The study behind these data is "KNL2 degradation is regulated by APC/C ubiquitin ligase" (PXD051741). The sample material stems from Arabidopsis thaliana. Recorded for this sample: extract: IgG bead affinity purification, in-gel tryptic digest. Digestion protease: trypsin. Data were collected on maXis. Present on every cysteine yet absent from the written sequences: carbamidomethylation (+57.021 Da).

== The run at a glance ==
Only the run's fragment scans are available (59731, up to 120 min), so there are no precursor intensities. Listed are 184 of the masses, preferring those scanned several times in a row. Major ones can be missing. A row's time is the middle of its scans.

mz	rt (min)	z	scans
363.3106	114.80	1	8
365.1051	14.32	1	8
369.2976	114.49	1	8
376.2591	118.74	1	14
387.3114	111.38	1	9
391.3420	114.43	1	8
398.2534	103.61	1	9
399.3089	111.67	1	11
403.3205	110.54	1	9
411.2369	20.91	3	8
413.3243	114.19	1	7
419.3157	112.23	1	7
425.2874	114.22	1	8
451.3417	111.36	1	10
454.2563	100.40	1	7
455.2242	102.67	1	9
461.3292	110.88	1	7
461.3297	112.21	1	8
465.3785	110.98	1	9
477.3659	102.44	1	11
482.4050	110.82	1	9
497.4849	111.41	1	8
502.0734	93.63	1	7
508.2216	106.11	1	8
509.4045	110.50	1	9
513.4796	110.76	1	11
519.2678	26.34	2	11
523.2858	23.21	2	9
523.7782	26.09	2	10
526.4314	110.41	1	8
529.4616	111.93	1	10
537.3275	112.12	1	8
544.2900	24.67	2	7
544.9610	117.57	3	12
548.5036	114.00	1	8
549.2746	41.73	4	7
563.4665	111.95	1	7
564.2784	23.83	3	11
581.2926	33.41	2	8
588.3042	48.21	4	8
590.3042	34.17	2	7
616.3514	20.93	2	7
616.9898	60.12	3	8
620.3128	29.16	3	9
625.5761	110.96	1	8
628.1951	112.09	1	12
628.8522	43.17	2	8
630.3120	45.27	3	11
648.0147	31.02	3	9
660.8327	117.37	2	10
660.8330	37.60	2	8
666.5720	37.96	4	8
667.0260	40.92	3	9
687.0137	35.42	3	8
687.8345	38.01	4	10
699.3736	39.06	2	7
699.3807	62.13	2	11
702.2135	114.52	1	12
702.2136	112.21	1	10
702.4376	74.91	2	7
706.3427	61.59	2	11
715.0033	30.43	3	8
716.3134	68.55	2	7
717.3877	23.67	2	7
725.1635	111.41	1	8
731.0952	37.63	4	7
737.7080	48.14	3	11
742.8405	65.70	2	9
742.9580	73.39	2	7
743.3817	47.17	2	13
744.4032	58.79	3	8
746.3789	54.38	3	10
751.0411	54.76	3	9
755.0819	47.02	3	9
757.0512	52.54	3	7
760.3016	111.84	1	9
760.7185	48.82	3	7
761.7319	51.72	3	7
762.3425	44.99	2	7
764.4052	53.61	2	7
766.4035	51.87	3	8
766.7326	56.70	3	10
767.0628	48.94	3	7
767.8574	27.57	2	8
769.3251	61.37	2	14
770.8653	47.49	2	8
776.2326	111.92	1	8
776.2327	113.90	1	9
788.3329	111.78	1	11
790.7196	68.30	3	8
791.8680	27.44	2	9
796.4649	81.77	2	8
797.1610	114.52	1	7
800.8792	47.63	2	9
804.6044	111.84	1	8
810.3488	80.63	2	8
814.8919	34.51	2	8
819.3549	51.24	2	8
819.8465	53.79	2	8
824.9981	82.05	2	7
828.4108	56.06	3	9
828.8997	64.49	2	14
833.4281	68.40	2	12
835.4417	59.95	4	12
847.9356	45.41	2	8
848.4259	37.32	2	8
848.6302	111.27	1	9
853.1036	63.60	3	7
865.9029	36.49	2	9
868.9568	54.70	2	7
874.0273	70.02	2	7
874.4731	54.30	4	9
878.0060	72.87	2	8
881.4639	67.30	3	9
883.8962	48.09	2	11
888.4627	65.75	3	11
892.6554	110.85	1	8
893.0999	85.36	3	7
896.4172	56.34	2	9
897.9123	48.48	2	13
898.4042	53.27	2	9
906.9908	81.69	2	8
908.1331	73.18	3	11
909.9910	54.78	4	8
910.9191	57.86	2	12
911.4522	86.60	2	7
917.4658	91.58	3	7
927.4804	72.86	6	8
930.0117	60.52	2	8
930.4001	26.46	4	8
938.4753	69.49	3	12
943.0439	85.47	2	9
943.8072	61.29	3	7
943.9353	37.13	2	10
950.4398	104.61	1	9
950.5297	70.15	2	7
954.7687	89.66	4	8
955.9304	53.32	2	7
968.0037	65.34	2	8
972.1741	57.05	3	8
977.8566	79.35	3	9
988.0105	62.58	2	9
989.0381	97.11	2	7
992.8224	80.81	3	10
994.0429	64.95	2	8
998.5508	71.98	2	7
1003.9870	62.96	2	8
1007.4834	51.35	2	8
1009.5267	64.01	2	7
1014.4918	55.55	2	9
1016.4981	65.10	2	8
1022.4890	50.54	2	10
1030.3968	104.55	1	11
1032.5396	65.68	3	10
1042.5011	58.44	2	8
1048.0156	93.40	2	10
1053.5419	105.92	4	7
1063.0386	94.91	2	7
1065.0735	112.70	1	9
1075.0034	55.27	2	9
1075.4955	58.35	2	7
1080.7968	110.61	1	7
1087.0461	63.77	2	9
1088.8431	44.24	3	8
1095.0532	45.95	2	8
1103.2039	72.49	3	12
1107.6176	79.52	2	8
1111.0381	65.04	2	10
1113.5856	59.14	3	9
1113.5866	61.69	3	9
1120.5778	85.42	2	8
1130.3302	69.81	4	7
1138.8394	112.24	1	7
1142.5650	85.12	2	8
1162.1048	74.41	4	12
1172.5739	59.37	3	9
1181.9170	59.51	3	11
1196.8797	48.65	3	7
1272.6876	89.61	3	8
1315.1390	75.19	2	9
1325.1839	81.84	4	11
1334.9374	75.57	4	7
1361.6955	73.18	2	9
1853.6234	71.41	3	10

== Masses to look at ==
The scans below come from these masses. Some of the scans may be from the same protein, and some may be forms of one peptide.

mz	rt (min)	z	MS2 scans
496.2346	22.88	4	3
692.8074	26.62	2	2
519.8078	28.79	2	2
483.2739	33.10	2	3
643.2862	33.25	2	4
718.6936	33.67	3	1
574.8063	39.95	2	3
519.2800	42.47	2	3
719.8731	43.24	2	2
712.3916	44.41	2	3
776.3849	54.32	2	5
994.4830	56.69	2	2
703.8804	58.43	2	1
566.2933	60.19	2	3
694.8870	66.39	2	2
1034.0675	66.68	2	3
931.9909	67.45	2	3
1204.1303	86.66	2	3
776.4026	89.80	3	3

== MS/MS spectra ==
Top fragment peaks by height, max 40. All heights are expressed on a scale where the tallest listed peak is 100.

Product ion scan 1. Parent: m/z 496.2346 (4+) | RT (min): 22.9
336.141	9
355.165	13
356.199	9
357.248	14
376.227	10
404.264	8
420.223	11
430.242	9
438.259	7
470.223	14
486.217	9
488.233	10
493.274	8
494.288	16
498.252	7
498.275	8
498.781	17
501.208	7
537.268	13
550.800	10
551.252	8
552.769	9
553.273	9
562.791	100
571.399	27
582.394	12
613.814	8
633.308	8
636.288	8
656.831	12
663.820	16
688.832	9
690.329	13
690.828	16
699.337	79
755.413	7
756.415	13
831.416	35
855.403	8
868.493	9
Labelled peaks: {"562.791": "y9++", "699.337": "y12++", "831.416": "y7", "663.820": "y11++", "690.828": "y12-NH3++", "690.329": "y12-H2O++", "633.308": "y5"}
Putative peptide: SPDDGIASDHRPTNACIR
Match probability: 90%
Protein: Exocyst complex component SEC10b (SEC10b, X5JB51)

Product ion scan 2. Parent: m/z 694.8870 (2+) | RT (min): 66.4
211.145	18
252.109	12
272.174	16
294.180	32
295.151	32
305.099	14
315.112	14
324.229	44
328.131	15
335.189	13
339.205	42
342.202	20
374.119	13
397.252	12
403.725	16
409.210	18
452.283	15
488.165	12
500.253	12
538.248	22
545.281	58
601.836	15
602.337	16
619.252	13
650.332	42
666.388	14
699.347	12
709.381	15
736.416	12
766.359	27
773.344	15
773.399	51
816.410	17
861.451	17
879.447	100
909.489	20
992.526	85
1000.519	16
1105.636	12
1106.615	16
Labelled peaks: {"879.447": "y7", "992.526": "y8", "324.229": "internal-PLI", "294.180": "y2", "766.359": "y6", "538.248": "y4", "342.202": "internal-ILD", "409.210": "y3", "602.337": "y10++ 13C", "601.836": "y10++"}
Putative peptide: SVPLILDIEDFK
Match probability: 99%
Protein: Exocyst complex component SEC10b (SEC10b, X5JB51) (or a close relative)

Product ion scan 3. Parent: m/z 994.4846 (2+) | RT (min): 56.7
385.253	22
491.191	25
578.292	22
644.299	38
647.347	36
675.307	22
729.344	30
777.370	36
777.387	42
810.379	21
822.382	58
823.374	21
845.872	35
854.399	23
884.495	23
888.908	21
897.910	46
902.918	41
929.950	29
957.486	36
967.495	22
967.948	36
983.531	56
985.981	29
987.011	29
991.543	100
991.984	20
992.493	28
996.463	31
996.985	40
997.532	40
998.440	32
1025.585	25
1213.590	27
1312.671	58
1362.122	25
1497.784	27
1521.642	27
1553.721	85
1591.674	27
Labelled peaks: {"1312.671": "y11", "777.387": "y7-NH3", "647.347": "y6", "957.486": "y8", "1213.590": "y10", "491.191": "b5", "675.307": "b7"}
Putative peptide: CGSSVAIVQQYFANSISR at M+1
Match probability: 60%
Protein: Exocyst complex component SEC10b (SEC10b, X5JB51) (or a close relative), if the peptide is right

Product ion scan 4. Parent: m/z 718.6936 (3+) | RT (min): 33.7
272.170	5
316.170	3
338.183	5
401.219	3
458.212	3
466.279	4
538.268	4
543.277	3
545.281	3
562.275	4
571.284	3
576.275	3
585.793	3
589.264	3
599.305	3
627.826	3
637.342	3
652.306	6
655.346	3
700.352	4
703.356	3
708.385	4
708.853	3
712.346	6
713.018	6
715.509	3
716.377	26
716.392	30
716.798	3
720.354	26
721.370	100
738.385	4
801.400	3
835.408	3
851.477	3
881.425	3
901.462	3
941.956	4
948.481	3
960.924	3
Labelled peaks: {"721.370": "y6-NH3", "713.018": "parent-NH3+++", "652.306": "b12++", "272.170": "y2", "338.183": "internal-TVH", "700.352": "b6", "538.268": "y4", "941.956": "b17++", "738.385": "y6", "708.853": "b13++", "637.342": "y5", "851.477": "y7", "401.219": "y3", "801.400": "b7"}
Putative peptide: KEEDVVTVSDNSLTVHEPR
Match probability: 90%
Protein: Kinesin-like protein KIN-13A (KIN13A, Q940B8)

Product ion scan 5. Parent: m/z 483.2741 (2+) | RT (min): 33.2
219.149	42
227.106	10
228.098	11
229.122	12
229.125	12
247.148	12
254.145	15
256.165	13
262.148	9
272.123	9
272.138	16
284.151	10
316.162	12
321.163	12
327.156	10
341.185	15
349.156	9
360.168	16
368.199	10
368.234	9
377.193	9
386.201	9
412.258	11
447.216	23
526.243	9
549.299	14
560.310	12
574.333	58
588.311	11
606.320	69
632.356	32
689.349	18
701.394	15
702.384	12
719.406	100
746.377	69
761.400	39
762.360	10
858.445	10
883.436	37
Labelled peaks: {"719.406": "y7", "606.320": "y6", "219.149": "a2", "701.394": "y7-H2O", "549.299": "y5", "247.148": "b2", "702.384": "y7-NH3", "588.311": "y6-H2O", "262.148": "y2"}
Putative peptide: FVLGTSVSR
Match probability: 99%
Protein: Exocyst complex component SEC10b (SEC10b, X5JB51)

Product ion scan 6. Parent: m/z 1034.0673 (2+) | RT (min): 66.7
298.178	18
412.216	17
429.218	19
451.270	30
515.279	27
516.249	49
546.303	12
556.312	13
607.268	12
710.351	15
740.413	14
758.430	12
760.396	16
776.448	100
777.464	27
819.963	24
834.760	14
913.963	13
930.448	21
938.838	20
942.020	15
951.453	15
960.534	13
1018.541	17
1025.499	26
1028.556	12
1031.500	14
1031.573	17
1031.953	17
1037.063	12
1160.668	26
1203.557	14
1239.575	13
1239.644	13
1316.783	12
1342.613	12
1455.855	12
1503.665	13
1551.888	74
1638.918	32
Labelled peaks: {"776.448": "y14++", "1551.888": "y14", "516.249": "b5", "1638.918": "y15", "451.270": "y3", "819.963": "y15++", "429.218": "b4", "298.178": "b3", "942.020": "y17++", "710.351": "b7", "1203.557": "b12-NH3"}
Putative peptide: PSLMSPPPVQEGGLLLYLR
Match probability: 80%
Protein: Exocyst complex component SEC10b (SEC10b, X5JB51) (or a close relative), if the peptide is right

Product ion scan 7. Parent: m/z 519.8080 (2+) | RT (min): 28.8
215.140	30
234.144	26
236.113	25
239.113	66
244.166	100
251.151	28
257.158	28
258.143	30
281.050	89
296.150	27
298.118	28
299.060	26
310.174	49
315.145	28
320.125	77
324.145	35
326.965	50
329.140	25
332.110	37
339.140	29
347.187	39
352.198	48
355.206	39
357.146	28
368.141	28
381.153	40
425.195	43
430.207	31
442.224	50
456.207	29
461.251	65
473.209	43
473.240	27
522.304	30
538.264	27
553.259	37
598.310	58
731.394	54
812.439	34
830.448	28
Labelled peaks: {"461.251": "y3", "598.310": "y4", "812.439": "y6", "258.143": "y2-NH3"}
Putative peptide: LLLTHWQK
Match probability: 90%
Protein: Exocyst complex component SEC10b (SEC10b, X5JB51) (or a close relative)

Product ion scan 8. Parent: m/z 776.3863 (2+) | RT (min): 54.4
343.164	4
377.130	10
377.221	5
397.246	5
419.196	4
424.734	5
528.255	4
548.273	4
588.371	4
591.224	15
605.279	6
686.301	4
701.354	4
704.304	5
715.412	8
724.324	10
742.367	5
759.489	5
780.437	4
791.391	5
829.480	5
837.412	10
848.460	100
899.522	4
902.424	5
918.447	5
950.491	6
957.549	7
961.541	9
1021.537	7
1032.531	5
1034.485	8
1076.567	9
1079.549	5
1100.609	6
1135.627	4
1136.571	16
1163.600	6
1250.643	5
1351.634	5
Labelled peaks: {"848.460": "y7", "591.224": "b6", "377.130": "internal-SSSD", "961.541": "y8", "1076.567": "y9", "1163.600": "y10", "1250.643": "y11", "424.734": "y7++", "902.424": "b9", "704.304": "b7", "686.301": "b7-H2O", "419.196": "y3-NH3"}
Putative peptide: DVSSSDIPTLTNFR
Match probability: 90%
Protein: Kinesin-like protein KIN-13A (KIN13A, Q940B8)

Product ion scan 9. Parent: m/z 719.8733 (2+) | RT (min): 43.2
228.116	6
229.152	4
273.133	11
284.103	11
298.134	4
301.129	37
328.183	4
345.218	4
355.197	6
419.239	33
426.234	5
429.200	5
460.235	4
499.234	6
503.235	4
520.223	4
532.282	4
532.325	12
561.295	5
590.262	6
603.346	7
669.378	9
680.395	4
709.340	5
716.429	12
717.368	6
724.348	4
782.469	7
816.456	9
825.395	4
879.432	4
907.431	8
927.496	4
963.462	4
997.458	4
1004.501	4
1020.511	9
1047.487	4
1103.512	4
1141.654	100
Labelled peaks: {"419.239": "y3", "532.325": "y4", "669.378": "y5", "1020.511": "b9", "907.431": "b8", "782.469": "y6", "561.295": "y9-H2O++", "879.432": "a8"}
Putative peptide: ALDNDQLHIPFR
Match probability: 90%
Protein: Kinesin-like protein KIN-13A (KIN13A, Q940B8)

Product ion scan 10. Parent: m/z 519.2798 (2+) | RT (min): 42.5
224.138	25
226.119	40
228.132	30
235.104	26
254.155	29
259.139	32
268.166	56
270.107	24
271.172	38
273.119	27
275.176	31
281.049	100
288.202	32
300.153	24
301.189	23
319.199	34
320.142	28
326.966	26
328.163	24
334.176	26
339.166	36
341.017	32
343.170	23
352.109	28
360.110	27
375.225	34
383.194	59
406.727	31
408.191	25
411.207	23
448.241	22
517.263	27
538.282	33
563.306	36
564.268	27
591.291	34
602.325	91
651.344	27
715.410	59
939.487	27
Labelled peaks: {"375.225": "y3", "538.282": "y4"}
Putative peptide: VDLTAYVEK
Match probability: 45%
Protein: Kinesin-like protein KIN-13A (KIN13A, Q940B8) (or a close relative), if the peptide is right

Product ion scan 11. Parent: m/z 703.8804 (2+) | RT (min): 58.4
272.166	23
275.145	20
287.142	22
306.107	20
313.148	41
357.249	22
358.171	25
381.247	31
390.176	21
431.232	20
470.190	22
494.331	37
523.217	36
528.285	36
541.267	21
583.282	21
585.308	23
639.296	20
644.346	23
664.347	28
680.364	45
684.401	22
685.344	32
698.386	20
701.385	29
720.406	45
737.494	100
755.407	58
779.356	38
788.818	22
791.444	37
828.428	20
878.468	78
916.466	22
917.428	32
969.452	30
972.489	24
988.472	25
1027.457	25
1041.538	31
Labelled peaks: {"737.494": "y7", "313.148": "a3", "523.217": "b5-H2O", "470.190": "b4", "357.249": "y3"}
Putative peptide: (-17.03)-QQTEAEPLGLLPK
Match probability: 90%
Protein: Kinesin-like protein KIN-13A (KIN13A, Q940B8)

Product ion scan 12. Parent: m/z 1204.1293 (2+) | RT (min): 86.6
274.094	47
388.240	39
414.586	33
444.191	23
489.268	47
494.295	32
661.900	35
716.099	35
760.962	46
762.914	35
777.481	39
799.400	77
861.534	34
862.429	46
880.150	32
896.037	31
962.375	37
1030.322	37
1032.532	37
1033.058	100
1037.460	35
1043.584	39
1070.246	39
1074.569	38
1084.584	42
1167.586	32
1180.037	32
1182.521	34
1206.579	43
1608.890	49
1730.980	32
Labelled peaks: {"799.400": "b9", "1608.890": "y14", "777.481": "y7", "494.295": "y4"}
Putative peptide: GQSAPLSSAPFFPEVDGLLSLFK
Match probability: 60%
Protein: Exocyst complex component SEC10b (SEC10b, X5JB51) (or a close relative), if the peptide is right

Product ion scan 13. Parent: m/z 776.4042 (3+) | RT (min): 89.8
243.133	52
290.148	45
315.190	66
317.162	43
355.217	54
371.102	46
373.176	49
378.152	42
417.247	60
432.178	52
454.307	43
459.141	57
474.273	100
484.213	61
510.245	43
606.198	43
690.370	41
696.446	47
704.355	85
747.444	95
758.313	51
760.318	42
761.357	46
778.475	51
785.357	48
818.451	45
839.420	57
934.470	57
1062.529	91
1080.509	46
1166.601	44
Labelled peaks: {"474.273": "y4", "1062.529": "b9", "704.355": "y6", "417.247": "y3", "934.470": "b8", "1166.601": "y10"}
Putative peptide: AIFTCLLDQVSVYITEGLER
Match probability: 90%
Protein: Exocyst complex component SEC10b (SEC10b, X5JB51) (or a close relative)

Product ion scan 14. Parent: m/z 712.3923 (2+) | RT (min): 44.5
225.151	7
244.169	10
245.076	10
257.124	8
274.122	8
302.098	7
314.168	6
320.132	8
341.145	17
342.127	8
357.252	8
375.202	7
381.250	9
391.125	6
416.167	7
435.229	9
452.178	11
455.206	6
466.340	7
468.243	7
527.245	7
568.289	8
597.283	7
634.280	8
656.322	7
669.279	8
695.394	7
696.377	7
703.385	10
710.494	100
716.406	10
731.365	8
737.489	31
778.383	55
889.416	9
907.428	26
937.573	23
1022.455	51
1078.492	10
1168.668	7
Labelled peaks: {"737.489": "y7", "937.573": "y9", "341.145": "b3-NH3", "244.169": "y2", "703.385": "parent-H2O++", "381.250": "internal-PLGL", "257.124": "b2", "669.279": "b6-H2O", "357.252": "y3"}
Putative peptide: QQTEAEPLGLLPK
Match probability: 90%
Protein: Kinesin-like protein KIN-13A (KIN13A, Q940B8)

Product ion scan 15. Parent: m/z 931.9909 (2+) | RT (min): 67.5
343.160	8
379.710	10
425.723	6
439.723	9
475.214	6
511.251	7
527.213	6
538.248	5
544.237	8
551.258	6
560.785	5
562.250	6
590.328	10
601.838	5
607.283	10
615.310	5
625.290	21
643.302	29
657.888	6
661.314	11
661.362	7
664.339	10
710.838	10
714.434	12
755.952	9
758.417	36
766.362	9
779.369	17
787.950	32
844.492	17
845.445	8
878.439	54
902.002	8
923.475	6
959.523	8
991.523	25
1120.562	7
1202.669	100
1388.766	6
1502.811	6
Compared with scan 2, the neutral mass is about 474.21 Da heavier. Shared peaks include scan 2's y4, y6 and y10++.
Labelled peaks: {"1202.669": "y10", "643.302": "b7-H2O", "661.314": "b7", "766.362": "y6", "343.160": "b4-H2O", "544.237": "b6-H2O", "475.214": "b5", "562.250": "b6", "923.475": "parent-NH3++", "1388.766": "y12", "1502.811": "y13", "601.838": "y10++", "538.248": "y4"}
Putative peptide: SSSVNSVPLILDIEDFK
Match probability: 90%
Protein: Exocyst complex component SEC10b (SEC10b, X5JB51) (or a close relative)

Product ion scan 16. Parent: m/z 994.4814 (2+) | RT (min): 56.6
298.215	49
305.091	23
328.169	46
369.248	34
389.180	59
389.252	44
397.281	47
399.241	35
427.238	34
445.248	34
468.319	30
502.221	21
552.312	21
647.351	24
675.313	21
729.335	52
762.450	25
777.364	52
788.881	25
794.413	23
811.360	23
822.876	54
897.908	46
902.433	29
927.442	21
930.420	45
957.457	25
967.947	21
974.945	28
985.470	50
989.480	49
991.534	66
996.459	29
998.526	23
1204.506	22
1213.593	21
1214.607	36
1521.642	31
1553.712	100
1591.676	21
Labelled peaks: {"985.470": "parent-H2O++", "902.433": "b9", "647.351": "y6", "305.091": "b3", "794.413": "y7", "675.313": "b7"}
Putative peptide: CGSSVAIVQQ(+0.98)YFANSISR
Match probability: 25%
Close rivals: CGSSVAIVQQYFANSISR at M+1 (prob. 15%); CGSSVAIVQ(+0.98)QYFANSISR (prob. 10%)
Deamidation and a 13C precursor both add about 1 Da.
Protein: Exocyst complex component SEC10b (SEC10b, X5JB51) (or a close relative), if the peptide is right

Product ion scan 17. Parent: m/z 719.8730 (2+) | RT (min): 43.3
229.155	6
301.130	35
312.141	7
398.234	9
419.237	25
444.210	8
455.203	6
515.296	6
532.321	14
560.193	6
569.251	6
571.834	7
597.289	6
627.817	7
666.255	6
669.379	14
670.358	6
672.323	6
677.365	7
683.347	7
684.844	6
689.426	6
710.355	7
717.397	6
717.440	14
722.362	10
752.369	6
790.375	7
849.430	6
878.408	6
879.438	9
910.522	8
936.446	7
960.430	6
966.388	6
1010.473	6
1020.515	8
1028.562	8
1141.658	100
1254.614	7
The same precursor as scan 9 and at about the same time. Shared peaks include that scan's b9, y3, y4 and y5.
Labelled peaks: {"419.237": "y3", "532.321": "y4", "669.379": "y5", "1020.515": "b9", "910.522": "y7", "627.817": "y10++", "1254.614": "y10", "515.296": "y4-NH3"}
Putative peptide: ALDNDQLHIPFR
Match probability: 90%
Protein: Kinesin-like protein KIN-13A (KIN13A, Q940B8)

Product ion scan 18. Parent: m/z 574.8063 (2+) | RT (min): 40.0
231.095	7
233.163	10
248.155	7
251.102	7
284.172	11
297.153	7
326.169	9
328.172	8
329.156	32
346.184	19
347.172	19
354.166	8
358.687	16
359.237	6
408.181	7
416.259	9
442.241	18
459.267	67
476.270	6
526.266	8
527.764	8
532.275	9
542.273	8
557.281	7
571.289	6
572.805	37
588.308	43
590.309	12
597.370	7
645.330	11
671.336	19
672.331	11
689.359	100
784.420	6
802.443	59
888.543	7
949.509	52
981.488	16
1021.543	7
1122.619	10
Labelled peaks: {"689.359": "y6", "459.267": "y4", "802.443": "y7", "949.509": "y8", "588.308": "y5", "347.172": "b3", "346.184": "y3", "442.241": "b4-H2O", "672.331": "b6-H2O", "328.172": "y3-H2O", "231.095": "internal-TE", "571.289": "y5-NH3"}
Putative peptide: QAFLTELGNR
Match probability: 99%
Protein: Exocyst complex component SEC10b (SEC10b, X5JB51) (or a close relative)

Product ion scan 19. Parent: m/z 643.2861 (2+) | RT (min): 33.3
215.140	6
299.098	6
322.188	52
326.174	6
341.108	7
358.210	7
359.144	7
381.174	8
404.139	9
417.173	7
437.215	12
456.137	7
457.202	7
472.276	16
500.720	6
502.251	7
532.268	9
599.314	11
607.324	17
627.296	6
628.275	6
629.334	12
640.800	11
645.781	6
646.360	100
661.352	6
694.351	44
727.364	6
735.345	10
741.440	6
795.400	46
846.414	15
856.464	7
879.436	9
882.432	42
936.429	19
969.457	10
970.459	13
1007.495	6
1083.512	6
Labelled peaks: {"322.188": "y2", "795.400": "y7", "694.351": "y6", "882.432": "y8", "607.324": "y5", "437.215": "y3", "969.457": "y9", "404.139": "b4", "299.098": "b3-H2O", "1083.512": "y10"}
Putative peptide: DSNSSTSGIDFR
Match probability: 99%
Protein: Kinesin-like protein KIN-13A (KIN13A, Q940B8)

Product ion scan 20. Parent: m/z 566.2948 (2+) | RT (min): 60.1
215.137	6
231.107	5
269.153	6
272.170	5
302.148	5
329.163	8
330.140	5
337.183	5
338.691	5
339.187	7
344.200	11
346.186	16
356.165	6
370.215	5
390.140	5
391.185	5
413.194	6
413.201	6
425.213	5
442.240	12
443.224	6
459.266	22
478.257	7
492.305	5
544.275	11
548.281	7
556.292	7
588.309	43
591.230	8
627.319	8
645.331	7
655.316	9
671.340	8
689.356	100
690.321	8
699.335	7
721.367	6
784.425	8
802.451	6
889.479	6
Compared with scan 18, the neutral mass is about 17.02 Da lighter. The peaks in common include that scan's y3, y4, y5, y6 and y7. Shifted by that mass: that scan's b3 to 330.140.
Labelled peaks: {"689.356": "y6", "588.309": "y5", "459.266": "y4", "346.186": "y3", "442.240": "y4-NH3", "544.275": "b5", "655.316": "b6-H2O", "671.340": "y6-H2O", "784.425": "y7-H2O", "329.163": "y3-NH3", "215.137": "internal-LT", "443.224": "b4", "802.451": "y7", "302.148": "a3", "330.140": "b3", "425.213": "b4-H2O"}
Putative peptide: (-17.03)-QAFLTELGNR
Match probability: 99%
Protein: Exocyst complex component SEC10b (SEC10b, X5JB51) (or a close relative)

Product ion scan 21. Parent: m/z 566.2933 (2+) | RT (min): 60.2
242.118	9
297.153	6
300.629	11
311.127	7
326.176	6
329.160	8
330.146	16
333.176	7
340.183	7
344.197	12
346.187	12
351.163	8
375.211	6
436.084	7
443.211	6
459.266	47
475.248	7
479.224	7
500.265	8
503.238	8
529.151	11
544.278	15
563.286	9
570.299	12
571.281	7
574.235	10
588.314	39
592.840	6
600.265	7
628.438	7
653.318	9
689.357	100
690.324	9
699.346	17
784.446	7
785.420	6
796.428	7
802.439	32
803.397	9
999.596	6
Same precursor as scan 20 and at about the same time. The peaks in common include that scan's b3, b5, y3, y4, y5, y6 and y7.
Labelled peaks: {"689.357": "y6", "459.266": "y4", "588.314": "y5", "802.439": "y7", "330.146": "b3", "544.278": "b5", "570.299": "y5-H2O", "346.187": "y3", "329.160": "y3-NH3", "571.281": "y5-NH3", "784.446": "y7-H2O", "785.420": "y7-NH3"}
Putative peptide: (-17.03)-QAFLTELGNR
Match probability: 99%
Protein: Exocyst complex component SEC10b (SEC10b, X5JB51) (or a close relative)

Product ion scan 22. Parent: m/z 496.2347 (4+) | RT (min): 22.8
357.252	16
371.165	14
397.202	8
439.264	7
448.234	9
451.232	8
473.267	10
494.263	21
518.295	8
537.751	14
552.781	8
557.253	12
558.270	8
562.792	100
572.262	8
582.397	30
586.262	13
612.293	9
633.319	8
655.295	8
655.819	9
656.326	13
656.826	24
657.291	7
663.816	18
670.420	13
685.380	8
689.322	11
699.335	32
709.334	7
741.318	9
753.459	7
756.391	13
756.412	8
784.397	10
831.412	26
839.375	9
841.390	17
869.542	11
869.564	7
Same precursor as scan 1 and at about the same time. Recurring here: that scan's y5, y7, y9++, y11++ and y12++.
Labelled peaks: {"562.792": "y9++", "699.335": "y12++", "831.412": "y7", "494.263": "y8++", "663.816": "y11++", "784.397": "y14++", "448.234": "y3", "633.319": "y5", "655.295": "y11-NH3++"}
Putative peptide: SPDDGIASDHRPTNACIR
Match probability: 90%
Protein: Exocyst complex component SEC10b (SEC10b, X5JB51)

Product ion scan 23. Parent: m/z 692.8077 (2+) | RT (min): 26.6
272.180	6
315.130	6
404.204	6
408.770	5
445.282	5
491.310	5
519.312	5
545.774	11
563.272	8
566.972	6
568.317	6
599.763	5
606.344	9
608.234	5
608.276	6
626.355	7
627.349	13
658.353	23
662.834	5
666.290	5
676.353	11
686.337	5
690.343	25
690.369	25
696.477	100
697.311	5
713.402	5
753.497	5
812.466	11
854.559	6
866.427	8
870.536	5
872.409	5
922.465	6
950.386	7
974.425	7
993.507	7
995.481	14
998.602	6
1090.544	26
Labelled peaks: {"995.481": "y9", "606.344": "y6", "866.427": "y8", "519.312": "y5"}
Putative peptide: AASCEEMSTALSK
Match probability: 90%
Protein: Exocyst complex component SEC10b (SEC10b, X5JB51) (or a close relative)

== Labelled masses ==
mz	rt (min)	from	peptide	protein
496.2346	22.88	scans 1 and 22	SPDDGIASDHRPTNACIR	SEC10b
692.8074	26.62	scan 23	AASCEEMSTALSK	SEC10b (or a close relative)
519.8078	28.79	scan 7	LLLTHWQK	SEC10b (or a close relative)
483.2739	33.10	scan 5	FVLGTSVSR	SEC10b
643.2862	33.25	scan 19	DSNSSTSGIDFR	KIN13A
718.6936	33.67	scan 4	KEEDVVTVSDNSLTVHEPR	KIN13A
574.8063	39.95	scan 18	QAFLTELGNR	SEC10b (or a close relative)
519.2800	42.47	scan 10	VDLTAYVEK (only a guess)	KIN13A (or a close relative), if the peptide is right
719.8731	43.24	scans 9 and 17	ALDNDQLHIPFR	KIN13A
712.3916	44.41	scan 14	QQTEAEPLGLLPK	KIN13A
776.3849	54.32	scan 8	DVSSSDIPTLTNFR	KIN13A
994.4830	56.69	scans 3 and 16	CGSSVAIVQQYFANSISR at M+1 (uncertain)	SEC10b (or a close relative), if the peptide is right
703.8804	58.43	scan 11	(-17.03)-QQTEAEPLGLLPK	KIN13A
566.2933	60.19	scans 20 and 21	(-17.03)-QAFLTELGNR	SEC10b (or a close relative)
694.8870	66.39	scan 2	SVPLILDIEDFK	SEC10b (or a close relative)
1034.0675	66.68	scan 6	PSLMSPPPVQEGGLLLYLR (uncertain)	SEC10b (or a close relative), if the peptide is right
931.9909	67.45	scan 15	SSSVNSVPLILDIEDFK	SEC10b (or a close relative)
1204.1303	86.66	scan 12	GQSAPLSSAPFFPEVDGLLSLFK (uncertain)	SEC10b (or a close relative), if the peptide is right
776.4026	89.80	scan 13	AIFTCLLDQVSVYITEGLER	SEC10b (or a close relative)

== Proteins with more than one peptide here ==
- Scans 1, 2, 5, 7, 13, 15, 18, 20, 21, 22 and 23: 8 peptides of Exocyst complex component SEC10b (SEC10b, X5JB51). These scans cover residues 12-28, 531-550, 565-573, 631-643, 678-695, 717-726 and 730-737 of its 829 residues. 6 of the peptides could also come from a close relative. Scans 3, 6, 12 and 16 may belong here too.
- Scans 4, 8, 9, 11, 14, 17 and 19: 5 peptides of Kinesin-like protein KIN-13A (KIN13A, Q940B8). These scans cover residues 171-183, 211-229, 468-479, 578-589 and 666-679 of its 794 residues. Scan 10 may belong here too.